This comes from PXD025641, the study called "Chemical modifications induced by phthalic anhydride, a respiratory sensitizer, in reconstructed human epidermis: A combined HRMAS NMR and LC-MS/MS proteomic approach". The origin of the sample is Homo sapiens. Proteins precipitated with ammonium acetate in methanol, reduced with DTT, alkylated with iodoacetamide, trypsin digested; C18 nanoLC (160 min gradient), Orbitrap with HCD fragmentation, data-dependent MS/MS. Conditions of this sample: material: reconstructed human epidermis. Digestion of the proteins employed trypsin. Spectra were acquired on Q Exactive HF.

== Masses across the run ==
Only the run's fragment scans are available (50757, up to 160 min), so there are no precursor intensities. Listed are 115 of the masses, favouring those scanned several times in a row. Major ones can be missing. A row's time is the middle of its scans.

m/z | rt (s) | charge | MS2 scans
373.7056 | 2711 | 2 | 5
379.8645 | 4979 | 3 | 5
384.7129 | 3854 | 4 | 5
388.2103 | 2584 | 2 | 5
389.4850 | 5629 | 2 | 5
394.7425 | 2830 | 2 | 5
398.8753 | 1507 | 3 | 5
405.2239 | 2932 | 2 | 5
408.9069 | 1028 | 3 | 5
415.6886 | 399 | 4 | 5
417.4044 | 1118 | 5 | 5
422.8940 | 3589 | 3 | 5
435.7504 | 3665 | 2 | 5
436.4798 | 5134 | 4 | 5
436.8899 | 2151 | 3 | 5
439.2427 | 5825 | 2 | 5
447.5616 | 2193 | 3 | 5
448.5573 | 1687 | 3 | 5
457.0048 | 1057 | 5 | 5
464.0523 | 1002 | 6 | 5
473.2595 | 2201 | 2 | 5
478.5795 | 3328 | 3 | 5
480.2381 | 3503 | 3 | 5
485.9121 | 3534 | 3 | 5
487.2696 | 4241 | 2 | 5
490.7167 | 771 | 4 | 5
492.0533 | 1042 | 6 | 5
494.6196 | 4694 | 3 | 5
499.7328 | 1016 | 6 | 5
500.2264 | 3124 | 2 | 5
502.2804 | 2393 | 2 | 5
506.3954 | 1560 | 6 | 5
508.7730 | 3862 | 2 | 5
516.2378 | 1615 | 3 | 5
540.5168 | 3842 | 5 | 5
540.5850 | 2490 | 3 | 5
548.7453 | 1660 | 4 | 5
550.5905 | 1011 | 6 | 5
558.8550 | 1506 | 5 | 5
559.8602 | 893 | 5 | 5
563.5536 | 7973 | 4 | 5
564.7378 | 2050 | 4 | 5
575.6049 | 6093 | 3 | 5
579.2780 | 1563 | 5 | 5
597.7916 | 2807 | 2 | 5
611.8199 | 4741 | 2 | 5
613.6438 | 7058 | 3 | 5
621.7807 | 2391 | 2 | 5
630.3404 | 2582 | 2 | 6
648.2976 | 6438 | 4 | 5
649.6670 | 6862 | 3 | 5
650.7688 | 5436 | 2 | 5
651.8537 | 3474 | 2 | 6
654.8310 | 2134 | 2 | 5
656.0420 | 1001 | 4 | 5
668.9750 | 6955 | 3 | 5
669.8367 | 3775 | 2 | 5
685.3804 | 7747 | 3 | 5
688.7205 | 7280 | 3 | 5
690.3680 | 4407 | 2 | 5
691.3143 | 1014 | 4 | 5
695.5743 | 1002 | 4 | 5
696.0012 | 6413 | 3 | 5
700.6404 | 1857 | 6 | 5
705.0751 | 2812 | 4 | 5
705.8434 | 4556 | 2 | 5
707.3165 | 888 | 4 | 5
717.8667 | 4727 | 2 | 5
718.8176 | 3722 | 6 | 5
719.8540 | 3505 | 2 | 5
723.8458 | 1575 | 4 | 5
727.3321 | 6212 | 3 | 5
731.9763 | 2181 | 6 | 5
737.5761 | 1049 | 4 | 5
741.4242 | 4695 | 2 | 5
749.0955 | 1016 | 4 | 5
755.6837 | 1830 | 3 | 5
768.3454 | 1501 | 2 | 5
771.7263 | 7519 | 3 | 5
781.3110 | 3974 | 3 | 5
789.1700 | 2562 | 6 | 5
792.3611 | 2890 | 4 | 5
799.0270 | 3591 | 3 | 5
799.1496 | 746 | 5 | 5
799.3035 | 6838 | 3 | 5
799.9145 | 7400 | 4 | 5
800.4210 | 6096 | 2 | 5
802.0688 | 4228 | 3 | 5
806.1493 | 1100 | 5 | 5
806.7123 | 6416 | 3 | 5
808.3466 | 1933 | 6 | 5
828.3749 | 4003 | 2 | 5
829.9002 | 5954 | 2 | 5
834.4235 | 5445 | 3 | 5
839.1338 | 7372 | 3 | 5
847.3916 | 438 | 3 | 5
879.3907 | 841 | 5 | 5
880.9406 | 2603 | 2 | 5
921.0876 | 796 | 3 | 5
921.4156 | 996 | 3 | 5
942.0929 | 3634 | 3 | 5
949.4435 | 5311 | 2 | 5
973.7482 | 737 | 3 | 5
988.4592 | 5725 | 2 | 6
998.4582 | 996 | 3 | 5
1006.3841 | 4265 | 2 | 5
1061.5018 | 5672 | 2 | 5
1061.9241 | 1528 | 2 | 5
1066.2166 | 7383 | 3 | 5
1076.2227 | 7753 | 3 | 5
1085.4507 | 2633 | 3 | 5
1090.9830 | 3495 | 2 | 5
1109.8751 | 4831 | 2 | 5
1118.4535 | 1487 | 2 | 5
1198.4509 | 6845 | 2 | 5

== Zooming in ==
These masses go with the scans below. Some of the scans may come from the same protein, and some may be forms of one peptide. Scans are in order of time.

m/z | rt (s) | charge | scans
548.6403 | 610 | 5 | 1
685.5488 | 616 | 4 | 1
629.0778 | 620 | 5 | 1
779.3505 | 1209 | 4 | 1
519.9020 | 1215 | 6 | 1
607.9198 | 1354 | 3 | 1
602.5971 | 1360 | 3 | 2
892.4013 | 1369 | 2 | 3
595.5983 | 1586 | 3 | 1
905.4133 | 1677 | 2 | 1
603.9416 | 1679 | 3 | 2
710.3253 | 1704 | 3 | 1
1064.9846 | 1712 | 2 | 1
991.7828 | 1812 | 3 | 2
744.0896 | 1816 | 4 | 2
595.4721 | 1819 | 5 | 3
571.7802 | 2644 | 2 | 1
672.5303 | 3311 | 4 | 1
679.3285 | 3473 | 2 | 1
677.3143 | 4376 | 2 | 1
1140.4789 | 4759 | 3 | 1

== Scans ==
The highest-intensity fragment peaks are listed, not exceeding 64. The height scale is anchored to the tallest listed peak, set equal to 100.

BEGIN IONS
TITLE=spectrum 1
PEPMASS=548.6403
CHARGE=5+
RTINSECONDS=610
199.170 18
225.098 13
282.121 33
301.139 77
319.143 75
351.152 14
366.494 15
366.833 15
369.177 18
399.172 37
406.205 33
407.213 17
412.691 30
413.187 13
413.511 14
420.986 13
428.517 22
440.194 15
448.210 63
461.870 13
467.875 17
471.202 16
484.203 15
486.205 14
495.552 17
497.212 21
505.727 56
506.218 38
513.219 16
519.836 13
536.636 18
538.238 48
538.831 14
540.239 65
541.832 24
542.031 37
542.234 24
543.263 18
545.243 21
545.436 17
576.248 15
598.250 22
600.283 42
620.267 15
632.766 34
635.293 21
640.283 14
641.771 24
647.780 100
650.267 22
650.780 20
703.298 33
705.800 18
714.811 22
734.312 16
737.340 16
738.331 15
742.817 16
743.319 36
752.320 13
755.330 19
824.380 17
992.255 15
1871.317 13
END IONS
Best hit: SGHSGSHHSHTTSQ[Deamidated]GRSDASHGHSGSR (toss-up, 50%); SGHSGSHHSHTTSQGRSDASHGHSGSR selected as M+1 (toss-up, 40%)
Either deamidation, or the instrument picked a heavier isotope.
Source protein: Filaggrin (FLG, P20930)
Peak identities, assuming the first: y4 at 406.205; y5 at 543.263; y6 at 600.283; y7 at 737.340; y7++ at 369.177; y8 at 824.380; y8++ at 412.691; y9++ at 448.210; y10++ at 505.727; y11+++ at 366.494; b3 at 282.121; b7 at 650.267; b10++ at 506.218; b13++ at 650.780; y11-H2O++ at 540.239; y15-NH3++ at 755.330; b10-H2O++ at 497.212; b12-H2O++ at 598.250; b13-H2O++ at 641.771; p-NH3^5 at 545.243; y11+++ iso1 at 366.833

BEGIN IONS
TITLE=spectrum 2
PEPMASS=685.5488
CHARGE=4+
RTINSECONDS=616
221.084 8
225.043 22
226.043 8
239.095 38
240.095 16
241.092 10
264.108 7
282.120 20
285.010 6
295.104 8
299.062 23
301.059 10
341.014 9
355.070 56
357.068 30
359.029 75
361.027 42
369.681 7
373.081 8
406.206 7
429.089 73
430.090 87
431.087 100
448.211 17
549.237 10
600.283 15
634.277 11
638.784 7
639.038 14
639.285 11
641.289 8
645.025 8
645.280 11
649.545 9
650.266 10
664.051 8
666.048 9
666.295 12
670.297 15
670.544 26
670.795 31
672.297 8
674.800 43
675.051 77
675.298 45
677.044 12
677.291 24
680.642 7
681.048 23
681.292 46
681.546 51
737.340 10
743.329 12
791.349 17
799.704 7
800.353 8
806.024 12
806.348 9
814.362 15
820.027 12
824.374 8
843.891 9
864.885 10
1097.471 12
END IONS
Best hit: SGHSGSHHSHTTSQGR[Deamidated]SDASHGHSGSR (long shot, 35%); SGHSGSHHSHTTSQ[Deamidated]GRSDASHGHSGSR (long shot, 5%)
These differ only in where the modification sits.
Source protein: Filaggrin (FLG, P20930), if the peptide is right
Peak identities, assuming the first: y4 at 406.206; y6 at 600.283; y7 at 737.340; y8 at 824.374; y9++ at 448.211; y11 at 1097.471; y11++ at 549.237; y16++ at 814.362; y17++ at 864.885; y24+++ at 820.027; b3 at 282.120; b7 at 650.266; b3-H2O at 264.108; p-H2O++++ at 681.048; p-NH3++++ at 681.292; p-NH3++++ iso1 at 681.546

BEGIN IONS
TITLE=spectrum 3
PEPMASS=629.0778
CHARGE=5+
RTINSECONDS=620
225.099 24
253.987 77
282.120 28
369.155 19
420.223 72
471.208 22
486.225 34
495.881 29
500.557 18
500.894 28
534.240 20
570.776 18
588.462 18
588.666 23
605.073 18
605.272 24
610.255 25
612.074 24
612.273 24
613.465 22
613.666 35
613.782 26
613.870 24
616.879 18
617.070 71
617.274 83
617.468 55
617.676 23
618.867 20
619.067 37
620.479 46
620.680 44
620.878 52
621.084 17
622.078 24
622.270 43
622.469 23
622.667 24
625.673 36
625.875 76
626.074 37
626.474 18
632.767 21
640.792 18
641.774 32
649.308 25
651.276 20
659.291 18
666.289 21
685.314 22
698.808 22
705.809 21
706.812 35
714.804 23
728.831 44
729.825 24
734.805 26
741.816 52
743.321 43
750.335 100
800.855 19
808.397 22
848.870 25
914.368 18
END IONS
Best hit: SGHSGSHHSHTTSQGRSDASHGHSGSRSASR selected as M+2 (long shot, 35%); SGHSGSHHSHTTSQ[Deamidated]GRSDASHGHSGSRSASR selected as M+1 (long shot, 25%)
Either deamidation, or the instrument picked a heavier isotope.
Source protein: Filaggrin (FLG, P20930), if the peptide is right
Peak identities, assuming the first: y4 at 420.223; b3 at 282.120; b4 at 369.155; b14++ at 714.804; b15++ at 743.321; b15+++ at 495.881; b13-H2O++ at 641.774; b14-H2O++ at 705.809; b15-NH3++ at 734.805

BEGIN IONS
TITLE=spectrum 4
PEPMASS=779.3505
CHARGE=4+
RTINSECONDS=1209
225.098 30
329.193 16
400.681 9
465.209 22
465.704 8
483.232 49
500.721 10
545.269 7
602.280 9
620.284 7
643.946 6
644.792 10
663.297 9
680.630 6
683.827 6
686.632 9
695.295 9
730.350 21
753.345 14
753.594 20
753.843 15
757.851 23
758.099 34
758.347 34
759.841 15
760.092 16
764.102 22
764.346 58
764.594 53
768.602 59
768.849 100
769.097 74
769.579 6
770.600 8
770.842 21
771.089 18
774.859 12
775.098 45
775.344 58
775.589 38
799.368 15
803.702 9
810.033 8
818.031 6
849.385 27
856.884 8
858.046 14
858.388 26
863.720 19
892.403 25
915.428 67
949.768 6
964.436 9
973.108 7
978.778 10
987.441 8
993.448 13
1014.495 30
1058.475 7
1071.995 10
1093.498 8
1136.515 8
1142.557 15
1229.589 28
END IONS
Best hit: HSGSRHHEASSRADSSGHSQVGQGQSEGPR selected as M+2 (very likely, 90%)
Source protein: Filaggrin (FLG, P20930)
Peak identities: y3 at 329.193; y5 at 545.269; y7 at 730.350; y9 at 915.428; y10 at 1014.495; y11 at 1142.557; y12 at 1229.589; y13++ at 683.827; y17++ at 856.884; y18++ at 892.403; b2 at 225.098; b7 at 799.368; b14++ at 758.347

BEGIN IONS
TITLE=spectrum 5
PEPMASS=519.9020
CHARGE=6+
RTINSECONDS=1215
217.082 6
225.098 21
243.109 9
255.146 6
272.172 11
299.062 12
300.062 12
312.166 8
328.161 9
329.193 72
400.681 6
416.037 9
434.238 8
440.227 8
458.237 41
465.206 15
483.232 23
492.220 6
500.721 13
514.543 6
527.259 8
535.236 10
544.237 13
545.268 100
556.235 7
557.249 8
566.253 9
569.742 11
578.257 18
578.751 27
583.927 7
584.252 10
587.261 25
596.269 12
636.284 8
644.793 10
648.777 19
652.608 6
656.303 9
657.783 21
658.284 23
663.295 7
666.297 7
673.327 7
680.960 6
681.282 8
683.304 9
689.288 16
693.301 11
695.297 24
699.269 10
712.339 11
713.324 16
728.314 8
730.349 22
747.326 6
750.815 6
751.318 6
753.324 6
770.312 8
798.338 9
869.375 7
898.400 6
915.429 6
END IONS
Best hit: HSGSRHHEASSRADSSGHSQ[Deamidated]VGQGQSEGPR selected as M+1 (toss-up, 50%); HSGSRHHEASSRADSSGHSQVGQGQSEGPR selected as M+2 (toss-up, 40%)
Either deamidation, or the instrument picked a heavier isotope.
Source protein: Filaggrin (FLG, P20930)
Peak identities, assuming the first: y2 at 272.172; y3 at 329.193; y4 at 458.237; y5 at 545.268; y6 at 673.327; y7 at 730.349; y9 at 915.429; b2 at 225.098; b11++ at 587.261; y2-NH3 at 255.146; y3-NH3 at 312.166; y4-H2O at 440.227; y5-H2O at 527.259; y6-NH3 at 656.303; y6-H2O++ at 328.161; y7-H2O at 712.339; y7-NH3 at 713.324; y9-NH3 at 898.400; b10-NH3++ at 535.236; b11-H2O++ at 578.257; b11-NH3++ at 578.751; internal SQ[Deamidated] at 217.082; internal GQG at 243.109

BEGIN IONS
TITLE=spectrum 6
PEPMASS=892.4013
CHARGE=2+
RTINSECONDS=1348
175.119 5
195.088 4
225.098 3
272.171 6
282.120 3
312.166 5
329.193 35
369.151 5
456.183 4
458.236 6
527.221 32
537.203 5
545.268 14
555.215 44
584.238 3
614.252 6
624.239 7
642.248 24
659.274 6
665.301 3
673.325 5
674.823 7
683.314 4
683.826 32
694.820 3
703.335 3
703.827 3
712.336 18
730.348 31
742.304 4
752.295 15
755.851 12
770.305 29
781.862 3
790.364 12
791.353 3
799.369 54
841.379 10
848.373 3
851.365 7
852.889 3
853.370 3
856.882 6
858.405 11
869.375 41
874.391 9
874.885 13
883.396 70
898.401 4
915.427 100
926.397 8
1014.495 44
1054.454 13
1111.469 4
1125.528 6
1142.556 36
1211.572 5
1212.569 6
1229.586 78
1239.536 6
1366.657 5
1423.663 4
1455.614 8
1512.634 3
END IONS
Best hit: ADSSGHSQVGQGQSEGPR (near certain, 99%)
Source protein: Filaggrin (FLG, P20930)
Peak identities: y1 at 175.119; y2 at 272.171; y3 at 329.193; y4 at 458.236; y5 at 545.268; y6 at 673.325; y7 at 730.348; y8 at 858.405; y9 at 915.427; y10 at 1014.495; y11 at 1142.556; y12 at 1229.586; y13 at 1366.657; y13++ at 683.826; y14 at 1423.663; y14++ at 712.336; y15++ at 755.851; y16++ at 799.369; y17++ at 856.882; b6 at 555.215; b7 at 642.248; b8 at 770.305; b9 at 869.375; b10 at 926.397; b11 at 1054.454; b12 at 1111.469; b13 at 1239.536; b15 at 1455.614; b16 at 1512.634; y3-NH3 at 312.166; y8-NH3 at 841.379; y9-NH3 at 898.401; y11-NH3 at 1125.528; y12-H2O at 1211.572; y12-NH3 at 1212.569; y13-H2O++ at 674.823; y14-H2O++ at 703.335; y14-NH3++ at 703.827; y16-H2O++ at 790.364; y17-NH3++ at 848.373; b6-H2O at 537.203; b7-H2O at 624.239; b8-H2O at 752.295; b9-H2O at 851.365; a6 at 527.221; a7 at 614.252; p-H2O++ at 883.396; internal GH at 195.088; internal HS at 225.098; internal SGH at 282.120; internal SSGH at 369.151

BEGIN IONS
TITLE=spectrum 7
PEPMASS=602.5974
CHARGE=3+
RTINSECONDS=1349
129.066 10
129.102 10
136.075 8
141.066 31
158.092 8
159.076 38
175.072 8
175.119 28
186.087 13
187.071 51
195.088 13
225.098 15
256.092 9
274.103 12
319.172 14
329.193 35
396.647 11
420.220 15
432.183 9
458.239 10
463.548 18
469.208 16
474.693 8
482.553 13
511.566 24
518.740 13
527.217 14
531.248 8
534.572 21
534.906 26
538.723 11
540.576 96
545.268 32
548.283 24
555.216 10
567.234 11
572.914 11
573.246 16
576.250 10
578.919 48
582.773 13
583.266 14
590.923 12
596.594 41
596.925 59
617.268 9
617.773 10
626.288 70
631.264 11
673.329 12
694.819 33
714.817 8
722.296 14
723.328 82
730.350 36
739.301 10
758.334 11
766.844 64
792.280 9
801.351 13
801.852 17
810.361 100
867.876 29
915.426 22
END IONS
Best hit: not identified

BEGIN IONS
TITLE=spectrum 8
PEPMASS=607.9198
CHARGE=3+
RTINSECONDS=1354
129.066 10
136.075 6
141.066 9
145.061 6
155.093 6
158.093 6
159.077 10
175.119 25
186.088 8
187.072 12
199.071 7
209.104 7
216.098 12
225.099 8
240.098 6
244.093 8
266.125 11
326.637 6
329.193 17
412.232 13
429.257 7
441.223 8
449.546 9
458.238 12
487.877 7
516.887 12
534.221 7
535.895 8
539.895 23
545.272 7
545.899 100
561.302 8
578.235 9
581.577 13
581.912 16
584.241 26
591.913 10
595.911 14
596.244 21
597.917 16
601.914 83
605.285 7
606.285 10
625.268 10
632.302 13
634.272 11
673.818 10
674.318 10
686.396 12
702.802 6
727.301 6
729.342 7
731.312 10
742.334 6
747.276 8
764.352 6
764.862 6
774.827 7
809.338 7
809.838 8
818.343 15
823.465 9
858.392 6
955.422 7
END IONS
Best hit: unknown

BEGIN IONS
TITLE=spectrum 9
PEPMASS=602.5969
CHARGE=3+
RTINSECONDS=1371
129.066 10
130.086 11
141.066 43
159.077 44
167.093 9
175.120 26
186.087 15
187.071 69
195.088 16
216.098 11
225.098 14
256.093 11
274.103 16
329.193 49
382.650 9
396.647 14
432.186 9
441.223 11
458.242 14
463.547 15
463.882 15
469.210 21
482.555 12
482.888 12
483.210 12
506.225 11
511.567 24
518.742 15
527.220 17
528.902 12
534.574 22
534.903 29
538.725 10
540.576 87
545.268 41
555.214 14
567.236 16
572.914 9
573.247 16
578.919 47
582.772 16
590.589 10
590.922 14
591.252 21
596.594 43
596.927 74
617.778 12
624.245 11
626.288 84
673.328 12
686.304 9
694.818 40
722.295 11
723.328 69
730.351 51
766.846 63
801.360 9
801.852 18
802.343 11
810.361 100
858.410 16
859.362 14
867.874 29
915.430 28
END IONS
Best hit: no confident match

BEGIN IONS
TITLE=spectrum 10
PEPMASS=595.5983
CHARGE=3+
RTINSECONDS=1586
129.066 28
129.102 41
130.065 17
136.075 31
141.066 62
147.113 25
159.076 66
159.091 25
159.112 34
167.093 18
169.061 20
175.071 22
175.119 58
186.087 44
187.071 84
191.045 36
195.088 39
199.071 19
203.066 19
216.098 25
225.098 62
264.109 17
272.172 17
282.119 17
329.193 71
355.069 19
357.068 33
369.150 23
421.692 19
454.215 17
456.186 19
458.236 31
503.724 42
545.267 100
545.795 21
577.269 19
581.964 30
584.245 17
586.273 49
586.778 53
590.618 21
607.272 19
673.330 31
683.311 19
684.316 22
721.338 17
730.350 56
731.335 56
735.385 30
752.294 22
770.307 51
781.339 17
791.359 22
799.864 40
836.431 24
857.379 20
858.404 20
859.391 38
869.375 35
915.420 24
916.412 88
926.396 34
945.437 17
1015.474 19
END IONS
Compared with scan 6, the neutral mass is about 0.99 Da heavier. The peaks in common include that scan's b10, y1, y2, y3, y4, y5, y6 and y7. Shifted by that mass, divided by the ion's charge: that scan's y8 to 859.391, y9 to 916.412, y10 to 1015.474, y13++ to 684.316, y16++ to 799.864.
Best hit: ADSSGHSQVGQ[Deamidated]GQSEGPR (very likely, 90%); ADSSGHSQVGQGQ[Deamidated]SEGPR (long shot, 5%)
These differ only in where the modification sits.
Source protein: Filaggrin (FLG, P20930)
Peak identities, assuming the first: y1 at 175.119; y2 at 272.172; y3 at 329.193; y4 at 458.236; y5 at 545.267; y6 at 673.330; y7 at 730.350; y8 at 859.391; y9 at 916.412; y10 at 1015.474; y13++ at 684.316; y16++ at 799.864; y17++ at 857.379; b2 at 187.071; b8 at 770.307; b9 at 869.375; b10 at 926.396; y12-NH3++ at 607.272; b2-H2O at 169.061; b8-H2O at 752.294; a2 at 159.076; internal GH-CO at 167.093; internal SS at 175.071; internal GQ at 186.087; internal GH at 195.088; internal DS at 203.066; internal SQ at 216.098; internal HS at 225.098; internal SGH-H2O at 264.109; internal SGH at 282.119; internal SSGH at 369.150

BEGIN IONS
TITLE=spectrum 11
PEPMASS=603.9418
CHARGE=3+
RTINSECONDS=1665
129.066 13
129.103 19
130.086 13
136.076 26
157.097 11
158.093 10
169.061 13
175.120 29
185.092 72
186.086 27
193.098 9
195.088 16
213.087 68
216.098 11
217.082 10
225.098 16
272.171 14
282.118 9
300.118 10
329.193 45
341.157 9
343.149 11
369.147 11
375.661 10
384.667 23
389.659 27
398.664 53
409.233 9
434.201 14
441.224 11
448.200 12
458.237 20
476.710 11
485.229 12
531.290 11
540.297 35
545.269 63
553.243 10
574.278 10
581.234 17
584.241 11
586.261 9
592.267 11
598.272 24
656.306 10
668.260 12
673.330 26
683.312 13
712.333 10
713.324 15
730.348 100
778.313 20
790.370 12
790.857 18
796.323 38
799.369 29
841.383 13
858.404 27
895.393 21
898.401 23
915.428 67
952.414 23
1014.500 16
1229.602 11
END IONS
Against scan 6, the neutral mass is about 26.02 Da heavier. Recurring here: that scan's y6, y7, y8, y9, y10, y12, y14++ and y16++. Shifted by that mass: scan 6's b6 to 581.234, b7 to 668.260, b8 to 796.323, b9 to 895.393, b10 to 952.414.
Best hit: [Delta:H(2)C(2)]-ADSSGHSQVGQGQSEGPR (very likely, 85%)
Source protein: Filaggrin (FLG, P20930)
Peak identities: y1 at 175.120; y2 at 272.171; y3 at 329.193; y4 at 458.237; y5 at 545.269; y6 at 673.330; y7 at 730.348; y8 at 858.404; y9 at 915.428; y10 at 1014.500; y12 at 1229.602; y14++ at 712.333; y16++ at 799.369; b2 at 213.087; b3 at 300.118; b6 at 581.234; b7 at 668.260; b8 at 796.323; b8++ at 398.664; b9 at 895.393; b9++ at 448.200; b10 at 952.414; b10++ at 476.710; y1-NH3 at 158.093; y6-NH3 at 656.306; y7-NH3 at 713.324; y8-NH3 at 841.383; y9-NH3 at 898.401; y16-H2O++ at 790.370; y16-NH3++ at 790.857; b6-H2O++ at 282.118; b8-H2O at 778.313; b8-H2O++ at 389.659; a2 at 185.092; p-NH3+++ at 598.272; internal VG-CO at 129.103; internal VG at 157.097; internal GQ at 186.086; internal GH at 195.088; internal SQ at 216.098; internal SE at 217.082; internal HS at 225.098

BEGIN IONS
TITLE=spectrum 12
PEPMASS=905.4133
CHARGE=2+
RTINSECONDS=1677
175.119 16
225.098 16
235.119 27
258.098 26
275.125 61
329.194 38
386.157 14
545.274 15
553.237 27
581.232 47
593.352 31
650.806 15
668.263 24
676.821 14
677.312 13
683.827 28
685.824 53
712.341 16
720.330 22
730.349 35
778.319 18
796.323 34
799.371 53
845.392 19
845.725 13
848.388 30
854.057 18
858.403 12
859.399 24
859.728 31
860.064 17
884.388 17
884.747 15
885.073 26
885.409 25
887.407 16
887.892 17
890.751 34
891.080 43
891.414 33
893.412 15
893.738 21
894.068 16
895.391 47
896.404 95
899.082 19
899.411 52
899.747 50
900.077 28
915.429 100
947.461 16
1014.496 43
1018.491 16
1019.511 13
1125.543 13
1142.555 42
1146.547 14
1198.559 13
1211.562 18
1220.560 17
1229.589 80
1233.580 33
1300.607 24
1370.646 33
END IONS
The same neutral mass as scan 11, at another charge and at about the same time. Recurring here: scan 11's y5, y7, y8, y9, y10, y12, y14++ and y16++.
Best hit: [Delta:H(2)C(2)]-ADSSGHSQVGQGQSEGPR (very likely, 85%)
Source protein: Filaggrin (FLG, P20930)
Peak identities: y1 at 175.119; y3 at 329.194; y5 at 545.274; y7 at 730.349; y8 at 858.403; y9 at 915.429; y10 at 1014.496; y11 at 1142.555; y12 at 1229.589; y13++ at 683.827; y14++ at 712.341; y16++ at 799.371; b6 at 581.232; b7 at 668.263; b8 at 796.323; b9 at 895.391; b8-H2O at 778.319; a6 at 553.237; p-H2O++ at 896.404; internal HS at 225.098

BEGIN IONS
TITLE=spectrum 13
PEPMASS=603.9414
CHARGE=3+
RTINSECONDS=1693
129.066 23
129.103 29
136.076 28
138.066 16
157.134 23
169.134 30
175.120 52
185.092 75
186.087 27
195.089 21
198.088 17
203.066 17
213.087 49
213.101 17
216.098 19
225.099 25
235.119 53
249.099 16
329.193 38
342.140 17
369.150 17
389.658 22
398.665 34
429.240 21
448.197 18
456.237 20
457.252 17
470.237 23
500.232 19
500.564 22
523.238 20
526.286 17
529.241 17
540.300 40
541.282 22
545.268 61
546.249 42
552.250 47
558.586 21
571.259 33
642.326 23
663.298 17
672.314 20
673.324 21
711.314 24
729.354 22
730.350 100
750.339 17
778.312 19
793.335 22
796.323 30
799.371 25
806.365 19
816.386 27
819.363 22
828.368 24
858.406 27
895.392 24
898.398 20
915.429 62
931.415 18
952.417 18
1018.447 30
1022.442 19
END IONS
The same precursor as scan 11 and at about the same time. Recurring here: that scan's y1, y3, y5, y6, y7, y8, y9 and y16++.
Best hit: [Delta:H(2)C(2)]-ADSSGHSQVGQGQSEGPR (toss-up, 60%)
Source protein: Filaggrin (FLG, P20930), if the peptide is right
Peak identities: y1 at 175.120; y3 at 329.193; y5 at 545.268; y6 at 673.324; y7 at 730.350; y8 at 858.406; y9 at 915.429; y16++ at 799.371; b2 at 213.087; b8 at 796.323; b8++ at 398.665; b9 at 895.392; b9++ at 448.197; b10 at 952.417; y9-NH3 at 898.398; b8-H2O at 778.312; b8-H2O++ at 389.658; a2 at 185.092; internal SSGH at 369.150

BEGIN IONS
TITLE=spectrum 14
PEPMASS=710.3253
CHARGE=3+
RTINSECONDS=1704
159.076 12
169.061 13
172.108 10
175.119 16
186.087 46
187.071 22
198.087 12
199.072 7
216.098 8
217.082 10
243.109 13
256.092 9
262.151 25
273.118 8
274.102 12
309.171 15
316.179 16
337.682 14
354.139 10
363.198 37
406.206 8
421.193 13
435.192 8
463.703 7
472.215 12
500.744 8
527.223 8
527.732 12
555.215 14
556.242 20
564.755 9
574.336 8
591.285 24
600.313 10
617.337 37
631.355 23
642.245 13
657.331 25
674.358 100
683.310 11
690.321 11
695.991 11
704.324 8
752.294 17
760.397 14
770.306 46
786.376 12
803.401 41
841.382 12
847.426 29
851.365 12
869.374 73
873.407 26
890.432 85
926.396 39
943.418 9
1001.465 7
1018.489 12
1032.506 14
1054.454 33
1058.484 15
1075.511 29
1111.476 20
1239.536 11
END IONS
Against scan 10, the neutral mass is about 344.18 Da heavier. The peaks in common include scan 10's b2, b8, b9, b10 and y1.
Best hit: ADSSGHSQVGQGQSEGPR[Deamidated]TSR (very likely, 90%)
Source protein: Filaggrin (FLG, P20930)
Peak identities: y1 at 175.119; y2 at 262.151; y3 at 363.198; y5 at 617.337; y5++ at 309.171; y6 at 674.358; y6++ at 337.682; y7 at 803.401; y8 at 890.432; y9 at 1018.489; y10 at 1075.511; b2 at 187.071; b3 at 274.102; b6 at 555.215; b7 at 642.245; b8 at 770.306; b9 at 869.374; b9++ at 435.192; b10 at 926.396; b10++ at 463.703; b11 at 1054.454; b11++ at 527.732; b12 at 1111.476; b12++ at 556.242; b13 at 1239.536; y5-NH3 at 600.313; y6-NH3 at 657.331; y7-NH3 at 786.376; y8-NH3 at 873.407; y9-NH3 at 1001.465; y9-H2O++ at 500.744; y10-NH3 at 1058.484; b2-H2O at 169.061; b3-H2O at 256.092; b8-H2O at 752.294; b9-H2O at 851.365; a2 at 159.076; a6 at 527.223; a9 at 841.382; p-H2O+++ at 704.324; internal GQ at 186.087; internal SQ-H2O at 198.087; internal SE-H2O at 199.072; internal SQ at 216.098; internal SE at 217.082; internal GQG at 243.109; internal GQS at 273.118

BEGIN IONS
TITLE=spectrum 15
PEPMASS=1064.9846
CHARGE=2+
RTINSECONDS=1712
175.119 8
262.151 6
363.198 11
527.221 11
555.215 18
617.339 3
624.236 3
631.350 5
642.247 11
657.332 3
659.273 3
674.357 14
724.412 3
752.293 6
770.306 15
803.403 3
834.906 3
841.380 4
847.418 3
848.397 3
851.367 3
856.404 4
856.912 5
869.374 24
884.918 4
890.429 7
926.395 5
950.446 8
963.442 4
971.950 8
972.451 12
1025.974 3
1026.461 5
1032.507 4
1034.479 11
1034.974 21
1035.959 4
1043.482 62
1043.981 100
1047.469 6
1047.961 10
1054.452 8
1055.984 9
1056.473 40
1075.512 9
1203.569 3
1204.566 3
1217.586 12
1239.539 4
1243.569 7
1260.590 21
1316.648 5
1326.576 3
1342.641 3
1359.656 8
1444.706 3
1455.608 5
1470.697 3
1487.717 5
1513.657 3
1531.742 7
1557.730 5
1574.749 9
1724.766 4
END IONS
Same neutral mass as scan 14, at another charge and at about the same time. The peaks in common include scan 14's y1, y2, y3, y5, y6, y7, y8 and y10.
Best hit: ADSSGHSQVGQGQSEGPR[Deamidated]TSR (very likely, 90%)
Source protein: Filaggrin (FLG, P20930)
Peak identities: y1 at 175.119; y2 at 262.151; y3 at 363.198; y5 at 617.339; y6 at 674.357; y7 at 803.403; y8 at 890.429; y10 at 1075.512; y11 at 1203.569; y12 at 1260.590; y13 at 1359.656; y14 at 1487.717; y15 at 1574.749; y16++ at 856.404; y17++ at 884.918; y19++ at 971.950; b6 at 555.215; b7 at 642.247; b8 at 770.306; b9 at 869.374; b10 at 926.395; b11 at 1054.452; b13 at 1239.539; b14 at 1326.576; b15 at 1455.608; y6-NH3 at 657.332; y12-NH3 at 1243.569; y13-NH3 at 1342.641; y14-NH3 at 1470.697; y15-NH3 at 1557.730; y19-NH3++ at 963.442; b7-H2O at 624.236; b8-H2O at 752.293; b9-H2O at 851.367; a6 at 527.221; a9 at 841.380; a11 at 1026.461; p-H2O++ at 1055.984; p-NH3++ at 1056.473; y16++ iso1 at 856.912; y19++ iso1 at 972.451; y11 iso1 at 1204.566

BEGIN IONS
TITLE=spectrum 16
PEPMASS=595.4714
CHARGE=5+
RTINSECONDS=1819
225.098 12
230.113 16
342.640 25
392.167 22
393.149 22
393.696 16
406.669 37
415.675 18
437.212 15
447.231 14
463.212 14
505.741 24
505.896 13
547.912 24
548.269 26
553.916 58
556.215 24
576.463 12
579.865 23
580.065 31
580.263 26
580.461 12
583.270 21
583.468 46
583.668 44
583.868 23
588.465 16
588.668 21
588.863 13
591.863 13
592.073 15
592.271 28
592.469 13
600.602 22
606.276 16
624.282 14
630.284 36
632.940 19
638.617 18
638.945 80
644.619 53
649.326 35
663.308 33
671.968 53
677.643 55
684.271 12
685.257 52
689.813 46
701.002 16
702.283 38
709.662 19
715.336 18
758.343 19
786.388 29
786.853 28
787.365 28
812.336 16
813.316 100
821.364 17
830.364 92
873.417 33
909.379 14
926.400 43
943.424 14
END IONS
Best hit: QGSHYEQLVDR[Deamidated]SGHSGSHHSHTTSQGR (very likely, 85%)
Source protein: Filaggrin (FLG, P20930)
Peak identities: y4 at 447.231; y6 at 649.326; y7 at 786.388; y7++ at 393.696; y8 at 873.417; y8++ at 437.212; y9++ at 505.741; y13++ at 689.813; y14++ at 758.343; y14+++ at 505.896; y15++ at 786.853; y16++ at 830.364; y16+++ at 553.916; y17+++ at 606.276; y18+++ at 644.619; y19+++ at 677.643; y20+++ at 715.336; b6 at 702.283; b7++ at 415.675; b8 at 943.424; y16-H2O++ at 821.364; b4-H2O at 392.167; b4-NH3 at 393.149; b5-NH3 at 556.215; b6-H2O at 684.271; b6-NH3 at 685.257; b6-H2O++ at 342.640; b7-H2O at 812.336; b7-NH3 at 813.316; b7-H2O++ at 406.669; b8-NH3 at 926.400; b8-H2O++ at 463.212; internal SH at 225.098

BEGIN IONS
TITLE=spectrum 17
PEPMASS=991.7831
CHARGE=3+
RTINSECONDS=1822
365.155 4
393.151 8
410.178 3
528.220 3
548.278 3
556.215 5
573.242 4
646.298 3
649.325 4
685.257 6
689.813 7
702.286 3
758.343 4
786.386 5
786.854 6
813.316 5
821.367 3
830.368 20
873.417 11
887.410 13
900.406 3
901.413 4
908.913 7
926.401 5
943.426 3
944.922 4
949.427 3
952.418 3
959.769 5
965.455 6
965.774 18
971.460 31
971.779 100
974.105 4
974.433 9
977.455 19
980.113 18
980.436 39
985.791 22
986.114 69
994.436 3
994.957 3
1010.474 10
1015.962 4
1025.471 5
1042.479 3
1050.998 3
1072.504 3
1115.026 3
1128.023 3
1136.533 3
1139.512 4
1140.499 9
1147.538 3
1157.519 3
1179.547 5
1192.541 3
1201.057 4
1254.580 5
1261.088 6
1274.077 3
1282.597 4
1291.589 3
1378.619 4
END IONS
The same neutral mass as scan 16, at another charge and at about the same time. Recurring here: scan 16's b8, y6, y7, y8, y13++, y14++, y15++ and y16++.
Best hit: QGSHYEQLVDR[Deamidated]SGHSGSHHSHTTSQGR (very likely, 90%)
Source protein: Filaggrin (FLG, P20930)
Peak identities: y5 at 548.278; y6 at 649.325; y7 at 786.386; y8 at 873.417; y9 at 1010.474; y10 at 1147.538; y12 at 1291.589; y12++ at 646.298; y13 at 1378.619; y13++ at 689.813; y14++ at 758.343; y15++ at 786.854; y16++ at 830.368; y17++ at 908.913; y19++ at 1015.962; y20++ at 1072.504; y21++ at 1136.533; y22++ at 1201.057; y23++ at 1282.597; b4 at 410.178; b5 at 573.242; b6 at 702.286; b8 at 943.426; b10 at 1157.519; y16-H2O++ at 821.367; y17-NH3++ at 900.406; y21-NH3++ at 1128.023; y22-NH3++ at 1192.541; y23-NH3++ at 1274.077; b4-NH3 at 393.151; b5-NH3 at 556.215; b6-NH3 at 685.257; b7-NH3 at 813.316; b8-NH3 at 926.401; b9-NH3 at 1025.471; b10-H2O at 1139.512; b10-NH3 at 1140.499; p-NH3+++ at 986.114

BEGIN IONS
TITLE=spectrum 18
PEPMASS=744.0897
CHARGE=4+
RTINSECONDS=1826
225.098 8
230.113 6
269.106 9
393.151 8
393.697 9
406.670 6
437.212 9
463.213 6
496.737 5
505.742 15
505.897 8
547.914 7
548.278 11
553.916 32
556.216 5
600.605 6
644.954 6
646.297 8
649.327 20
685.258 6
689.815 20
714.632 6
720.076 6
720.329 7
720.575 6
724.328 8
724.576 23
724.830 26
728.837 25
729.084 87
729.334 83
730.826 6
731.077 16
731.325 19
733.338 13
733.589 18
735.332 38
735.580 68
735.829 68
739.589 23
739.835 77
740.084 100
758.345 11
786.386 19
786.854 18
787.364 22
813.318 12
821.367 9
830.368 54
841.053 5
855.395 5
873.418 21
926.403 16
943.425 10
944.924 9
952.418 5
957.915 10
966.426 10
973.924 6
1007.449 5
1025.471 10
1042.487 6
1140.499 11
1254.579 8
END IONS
The same neutral mass as scan 17, at another charge and at about the same time. Recurring here: scan 17's y6, y7, y8, y12++, y13++, y14++, y15++ and y16++.
Best hit: QGSHYEQLVDR[Deamidated]SGHSGSHHSHTTSQGR (very likely, 90%)
Source protein: Filaggrin (FLG, P20930)
Peak identities: y5 at 548.278; y6 at 649.327; y7 at 786.386; y7++ at 393.697; y8 at 873.418; y8++ at 437.212; y9++ at 505.742; y12++ at 646.297; y13++ at 689.815; y14++ at 758.345; y14+++ at 505.897; y15++ at 786.854; y16++ at 830.368; y16+++ at 553.916; y18++ at 966.426; y23+++ at 855.395; b8 at 943.425; b9 at 1042.487; y9-H2O++ at 496.737; y16-H2O++ at 821.367; y18-NH3++ at 957.915; y19-NH3++ at 1007.449; b4-NH3 at 393.151; b5-NH3 at 556.216; b6-NH3 at 685.258; b7-NH3 at 813.318; b7-H2O++ at 406.670; b8-NH3 at 926.403; b8-H2O++ at 463.213; b9-NH3 at 1025.471; b10-NH3 at 1140.499; b18-NH3++ at 973.924; p-H2O++++ at 739.589; p-NH3++++ at 739.835; internal SH at 225.098; p-NH3++++ iso1 at 740.084

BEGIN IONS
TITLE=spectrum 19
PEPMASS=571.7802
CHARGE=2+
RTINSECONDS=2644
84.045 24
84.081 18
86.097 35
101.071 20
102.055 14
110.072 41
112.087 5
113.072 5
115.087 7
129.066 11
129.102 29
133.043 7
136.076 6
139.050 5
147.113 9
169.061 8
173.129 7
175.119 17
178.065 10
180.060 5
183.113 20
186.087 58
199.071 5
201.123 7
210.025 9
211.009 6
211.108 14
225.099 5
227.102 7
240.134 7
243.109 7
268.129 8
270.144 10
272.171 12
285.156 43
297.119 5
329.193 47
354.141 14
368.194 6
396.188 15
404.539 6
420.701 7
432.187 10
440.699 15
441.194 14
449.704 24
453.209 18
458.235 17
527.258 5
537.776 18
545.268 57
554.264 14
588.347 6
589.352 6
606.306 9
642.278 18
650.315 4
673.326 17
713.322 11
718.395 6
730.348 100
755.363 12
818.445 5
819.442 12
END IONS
Compared with scan 6, the neutral mass is about 641.24 Da lighter. Shared peaks include that scan's y1, y2, y3, y4, y5, y6 and y7. Moved by the same mass: scan 6's b10 to 285.156 (b3 here).
Best hit: QVGQGQSEGPR (near certain, 99%)
Source protein: Filaggrin (FLG, P20930)
Peak identities: y1 at 175.119; y2 at 272.171; y3 at 329.193; y4 at 458.235; y5 at 545.268; y6 at 673.326; y7 at 730.348; b3 at 285.156; y5-H2O at 527.258; y7-NH3 at 713.322; y8-H2O++ at 420.701; y9-NH3++ at 449.704; b2-NH3 at 211.108; b3-NH3 at 268.129; b4-NH3 at 396.188; b5-NH3 at 453.209; a1 at 101.071; internal GQ at 186.087; internal GQG at 243.109; immonium E-H2O at 84.045; immonium E at 102.055; immonium R-NH3 at 112.087

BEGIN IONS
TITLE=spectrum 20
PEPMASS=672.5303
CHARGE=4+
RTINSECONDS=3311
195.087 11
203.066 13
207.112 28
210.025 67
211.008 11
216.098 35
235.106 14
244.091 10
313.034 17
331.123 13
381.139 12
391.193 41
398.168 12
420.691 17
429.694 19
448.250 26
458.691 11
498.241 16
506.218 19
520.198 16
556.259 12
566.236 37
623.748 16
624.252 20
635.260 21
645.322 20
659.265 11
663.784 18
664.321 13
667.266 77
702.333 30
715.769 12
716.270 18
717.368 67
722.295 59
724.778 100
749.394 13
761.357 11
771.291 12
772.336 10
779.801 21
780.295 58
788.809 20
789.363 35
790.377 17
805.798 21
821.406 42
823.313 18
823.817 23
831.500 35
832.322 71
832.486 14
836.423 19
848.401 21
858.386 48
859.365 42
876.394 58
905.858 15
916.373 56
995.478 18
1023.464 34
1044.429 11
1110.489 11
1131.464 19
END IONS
Best hit: TSRNWGSSFSQDSDSQGHSEDSER selected as M+1 (near certain, 99%)
Source protein: Filaggrin (FLG, P20930)
Peak identities: y3 at 391.193; y4 at 506.218; y5 at 635.260; y6 at 722.295; y8 at 916.373; y8++ at 458.691; y9 at 1044.429; y10 at 1131.464; y10++ at 566.236; y11++ at 623.748; y12++ at 667.266; y13++ at 724.778; y14++ at 788.809; y15++ at 832.322; y16++ at 905.858; b6 at 702.333; b7 at 789.363; b8 at 876.394; b9 at 1023.464; b10 at 1110.489; y13-H2O++ at 715.769; y13-NH3++ at 716.270; y14-H2O++ at 779.801; y14-NH3++ at 780.295; y15-H2O++ at 823.313; y15-NH3++ at 823.817; b7-NH3 at 772.336; b8-H2O at 858.386; b8-H2O++ at 429.694; a8 at 848.401; internal GH at 195.087; internal DS at 203.066; internal SF-CO at 207.112; internal SQ at 216.098; internal SF at 235.106; internal QD at 244.091; internal SQD at 331.123; y11++ iso1 at 624.252

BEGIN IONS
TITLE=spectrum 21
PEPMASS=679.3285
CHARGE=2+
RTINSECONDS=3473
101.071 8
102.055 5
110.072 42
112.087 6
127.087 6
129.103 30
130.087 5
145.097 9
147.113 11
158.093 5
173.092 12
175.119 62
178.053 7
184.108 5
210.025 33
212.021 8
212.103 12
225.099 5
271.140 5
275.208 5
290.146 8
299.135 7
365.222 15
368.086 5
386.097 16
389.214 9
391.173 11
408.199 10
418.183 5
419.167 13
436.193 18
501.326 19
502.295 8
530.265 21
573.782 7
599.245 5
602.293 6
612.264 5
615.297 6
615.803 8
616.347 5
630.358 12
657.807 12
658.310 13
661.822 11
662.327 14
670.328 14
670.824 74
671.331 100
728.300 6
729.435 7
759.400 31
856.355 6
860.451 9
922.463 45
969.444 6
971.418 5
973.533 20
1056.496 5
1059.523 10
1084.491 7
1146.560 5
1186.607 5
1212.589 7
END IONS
Best hit: [Delta:H(2)C(2)]-QGSHYEQLVDR (very likely, 85%)
Source protein: Filaggrin (FLG, P20930)
Peak identities: y1 at 175.119; y2 at 290.146; y3 at 389.214; y4 at 502.295; y5 at 630.358; y6 at 759.400; y7 at 922.463; y8 at 1059.523; y8++ at 530.265; y9 at 1146.560; y9++ at 573.782; y10++ at 602.293; b2 at 212.103; b3 at 299.135; b4 at 436.193; b6 at 728.300; b7 at 856.355; b8 at 969.444; y1-NH3 at 158.093; b4-H2O at 418.183; b4-NH3 at 419.167; a1 at 127.087; a2 at 184.108; a3 at 271.140; a4 at 408.199; p-H2O++ at 670.328; internal SH at 225.099; immonium Q at 101.071; immonium E at 102.055; immonium H at 110.072; immonium R-NH3 at 112.087

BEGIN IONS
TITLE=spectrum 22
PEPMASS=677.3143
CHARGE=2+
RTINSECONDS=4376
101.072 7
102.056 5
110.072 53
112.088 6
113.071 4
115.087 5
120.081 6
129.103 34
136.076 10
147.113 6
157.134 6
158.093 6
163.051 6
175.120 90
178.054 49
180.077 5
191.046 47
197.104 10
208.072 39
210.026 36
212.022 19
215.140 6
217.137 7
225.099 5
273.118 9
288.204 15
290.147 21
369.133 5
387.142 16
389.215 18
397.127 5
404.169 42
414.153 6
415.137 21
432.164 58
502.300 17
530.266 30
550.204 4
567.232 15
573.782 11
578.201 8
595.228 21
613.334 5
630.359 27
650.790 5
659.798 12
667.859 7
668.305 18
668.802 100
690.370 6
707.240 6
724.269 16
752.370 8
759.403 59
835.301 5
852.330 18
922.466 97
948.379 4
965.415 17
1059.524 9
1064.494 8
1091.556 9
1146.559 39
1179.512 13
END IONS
Best hit: unidentified

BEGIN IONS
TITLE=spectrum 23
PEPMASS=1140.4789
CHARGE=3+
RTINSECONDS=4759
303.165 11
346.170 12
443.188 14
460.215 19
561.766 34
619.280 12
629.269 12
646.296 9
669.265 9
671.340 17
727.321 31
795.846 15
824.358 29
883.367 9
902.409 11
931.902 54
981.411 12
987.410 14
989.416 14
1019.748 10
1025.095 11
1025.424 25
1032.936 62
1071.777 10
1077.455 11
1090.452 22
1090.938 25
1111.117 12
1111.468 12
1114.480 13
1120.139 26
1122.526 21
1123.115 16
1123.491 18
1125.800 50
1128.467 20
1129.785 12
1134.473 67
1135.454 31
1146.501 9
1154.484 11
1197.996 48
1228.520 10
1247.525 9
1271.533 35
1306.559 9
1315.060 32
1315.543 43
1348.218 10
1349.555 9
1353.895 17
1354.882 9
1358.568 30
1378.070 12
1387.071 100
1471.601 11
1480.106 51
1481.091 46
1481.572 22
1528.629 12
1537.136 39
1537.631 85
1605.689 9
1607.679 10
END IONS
Best hit: TSRN[Deamidated]WGSSFSQDSDSQGHSEDSERWSGSASR selected as M+1 (very likely, 90%)
Source protein: Filaggrin (FLG, P20930)
Peak identities: y10 at 1122.526; y10++ at 561.766; y11++ at 619.280; y13++ at 727.321; y14++ at 795.846; y15++ at 824.358; y17++ at 931.902; y18++ at 989.416; y19++ at 1032.936; y20++ at 1090.452; y21++ at 1154.484; y22++ at 1197.996; y23++ at 1271.533; y24++ at 1315.060; y25++ at 1358.568; y26++ at 1387.071; y27++ at 1480.106; y28++ at 1537.631; y28+++ at 1025.424; y29+++ at 1077.455; b4 at 460.215; b5 at 646.296; b10 at 1111.468; b26++ at 1471.601; y12-NH3 at 1349.555; y26-H2O++ at 1378.070; y28-H2O++ at 1528.629; b4-NH3 at 443.188; b5-NH3 at 629.269; b12-NH3++ at 669.265; p-NH3+++ at 1134.473

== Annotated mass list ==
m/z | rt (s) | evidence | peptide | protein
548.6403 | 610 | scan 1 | SGHSGSHHSHTTSQ[Deamidated]GRSDASHGHSGSR (uncertain) | FLG
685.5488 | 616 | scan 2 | SGHSGSHHSHTTSQGR[Deamidated]SDASHGHSGSR (only a guess) | FLG, if the peptide is right
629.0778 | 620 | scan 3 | SGHSGSHHSHTTSQGRSDASHGHSGSRSASR selected as M+2 (only a guess) | FLG, if the peptide is right
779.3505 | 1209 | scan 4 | HSGSRHHEASSRADSSGHSQVGQGQSEGPR selected as M+2 | FLG
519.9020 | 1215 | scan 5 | HSGSRHHEASSRADSSGHSQ[Deamidated]VGQGQSEGPR selected as M+1 (uncertain) | FLG
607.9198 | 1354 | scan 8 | unknown | -
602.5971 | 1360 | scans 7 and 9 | unknown | -
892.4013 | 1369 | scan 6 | ADSSGHSQVGQGQSEGPR | FLG
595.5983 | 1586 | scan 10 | ADSSGHSQVGQ[Deamidated]GQSEGPR (site uncertain) | FLG
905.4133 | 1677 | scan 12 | [Delta:H(2)C(2)]-ADSSGHSQVGQGQSEGPR | FLG
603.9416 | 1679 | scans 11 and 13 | [Delta:H(2)C(2)]-ADSSGHSQVGQGQSEGPR | FLG
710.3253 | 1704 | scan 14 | ADSSGHSQVGQGQSEGPR[Deamidated]TSR | FLG
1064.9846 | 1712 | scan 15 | ADSSGHSQVGQGQSEGPR[Deamidated]TSR | FLG
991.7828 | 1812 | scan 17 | QGSHYEQLVDR[Deamidated]SGHSGSHHSHTTSQGR | FLG
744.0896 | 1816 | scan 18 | QGSHYEQLVDR[Deamidated]SGHSGSHHSHTTSQGR | FLG
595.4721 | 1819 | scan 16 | QGSHYEQLVDR[Deamidated]SGHSGSHHSHTTSQGR | FLG
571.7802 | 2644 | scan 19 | QVGQGQSEGPR | FLG
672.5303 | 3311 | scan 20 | TSRNWGSSFSQDSDSQGHSEDSER selected as M+1 | FLG
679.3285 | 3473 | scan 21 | [Delta:H(2)C(2)]-QGSHYEQLVDR | FLG
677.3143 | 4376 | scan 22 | unknown | -
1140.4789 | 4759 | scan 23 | TSRN[Deamidated]WGSSFSQDSDSQGHSEDSERWSGSASR selected as M+1 | FLG

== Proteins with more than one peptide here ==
- Scans 1, 4, 5, 6, 10, 11, 12, 14, 15, 16, 17, 18, 19, 20, 21 and 23: 9 peptides of Filaggrin (FLG, P20930). These scans cover residues 2474-2511 and 2529-2589 of its 4061 residues. Scans 2, 3 and 13 may belong here too.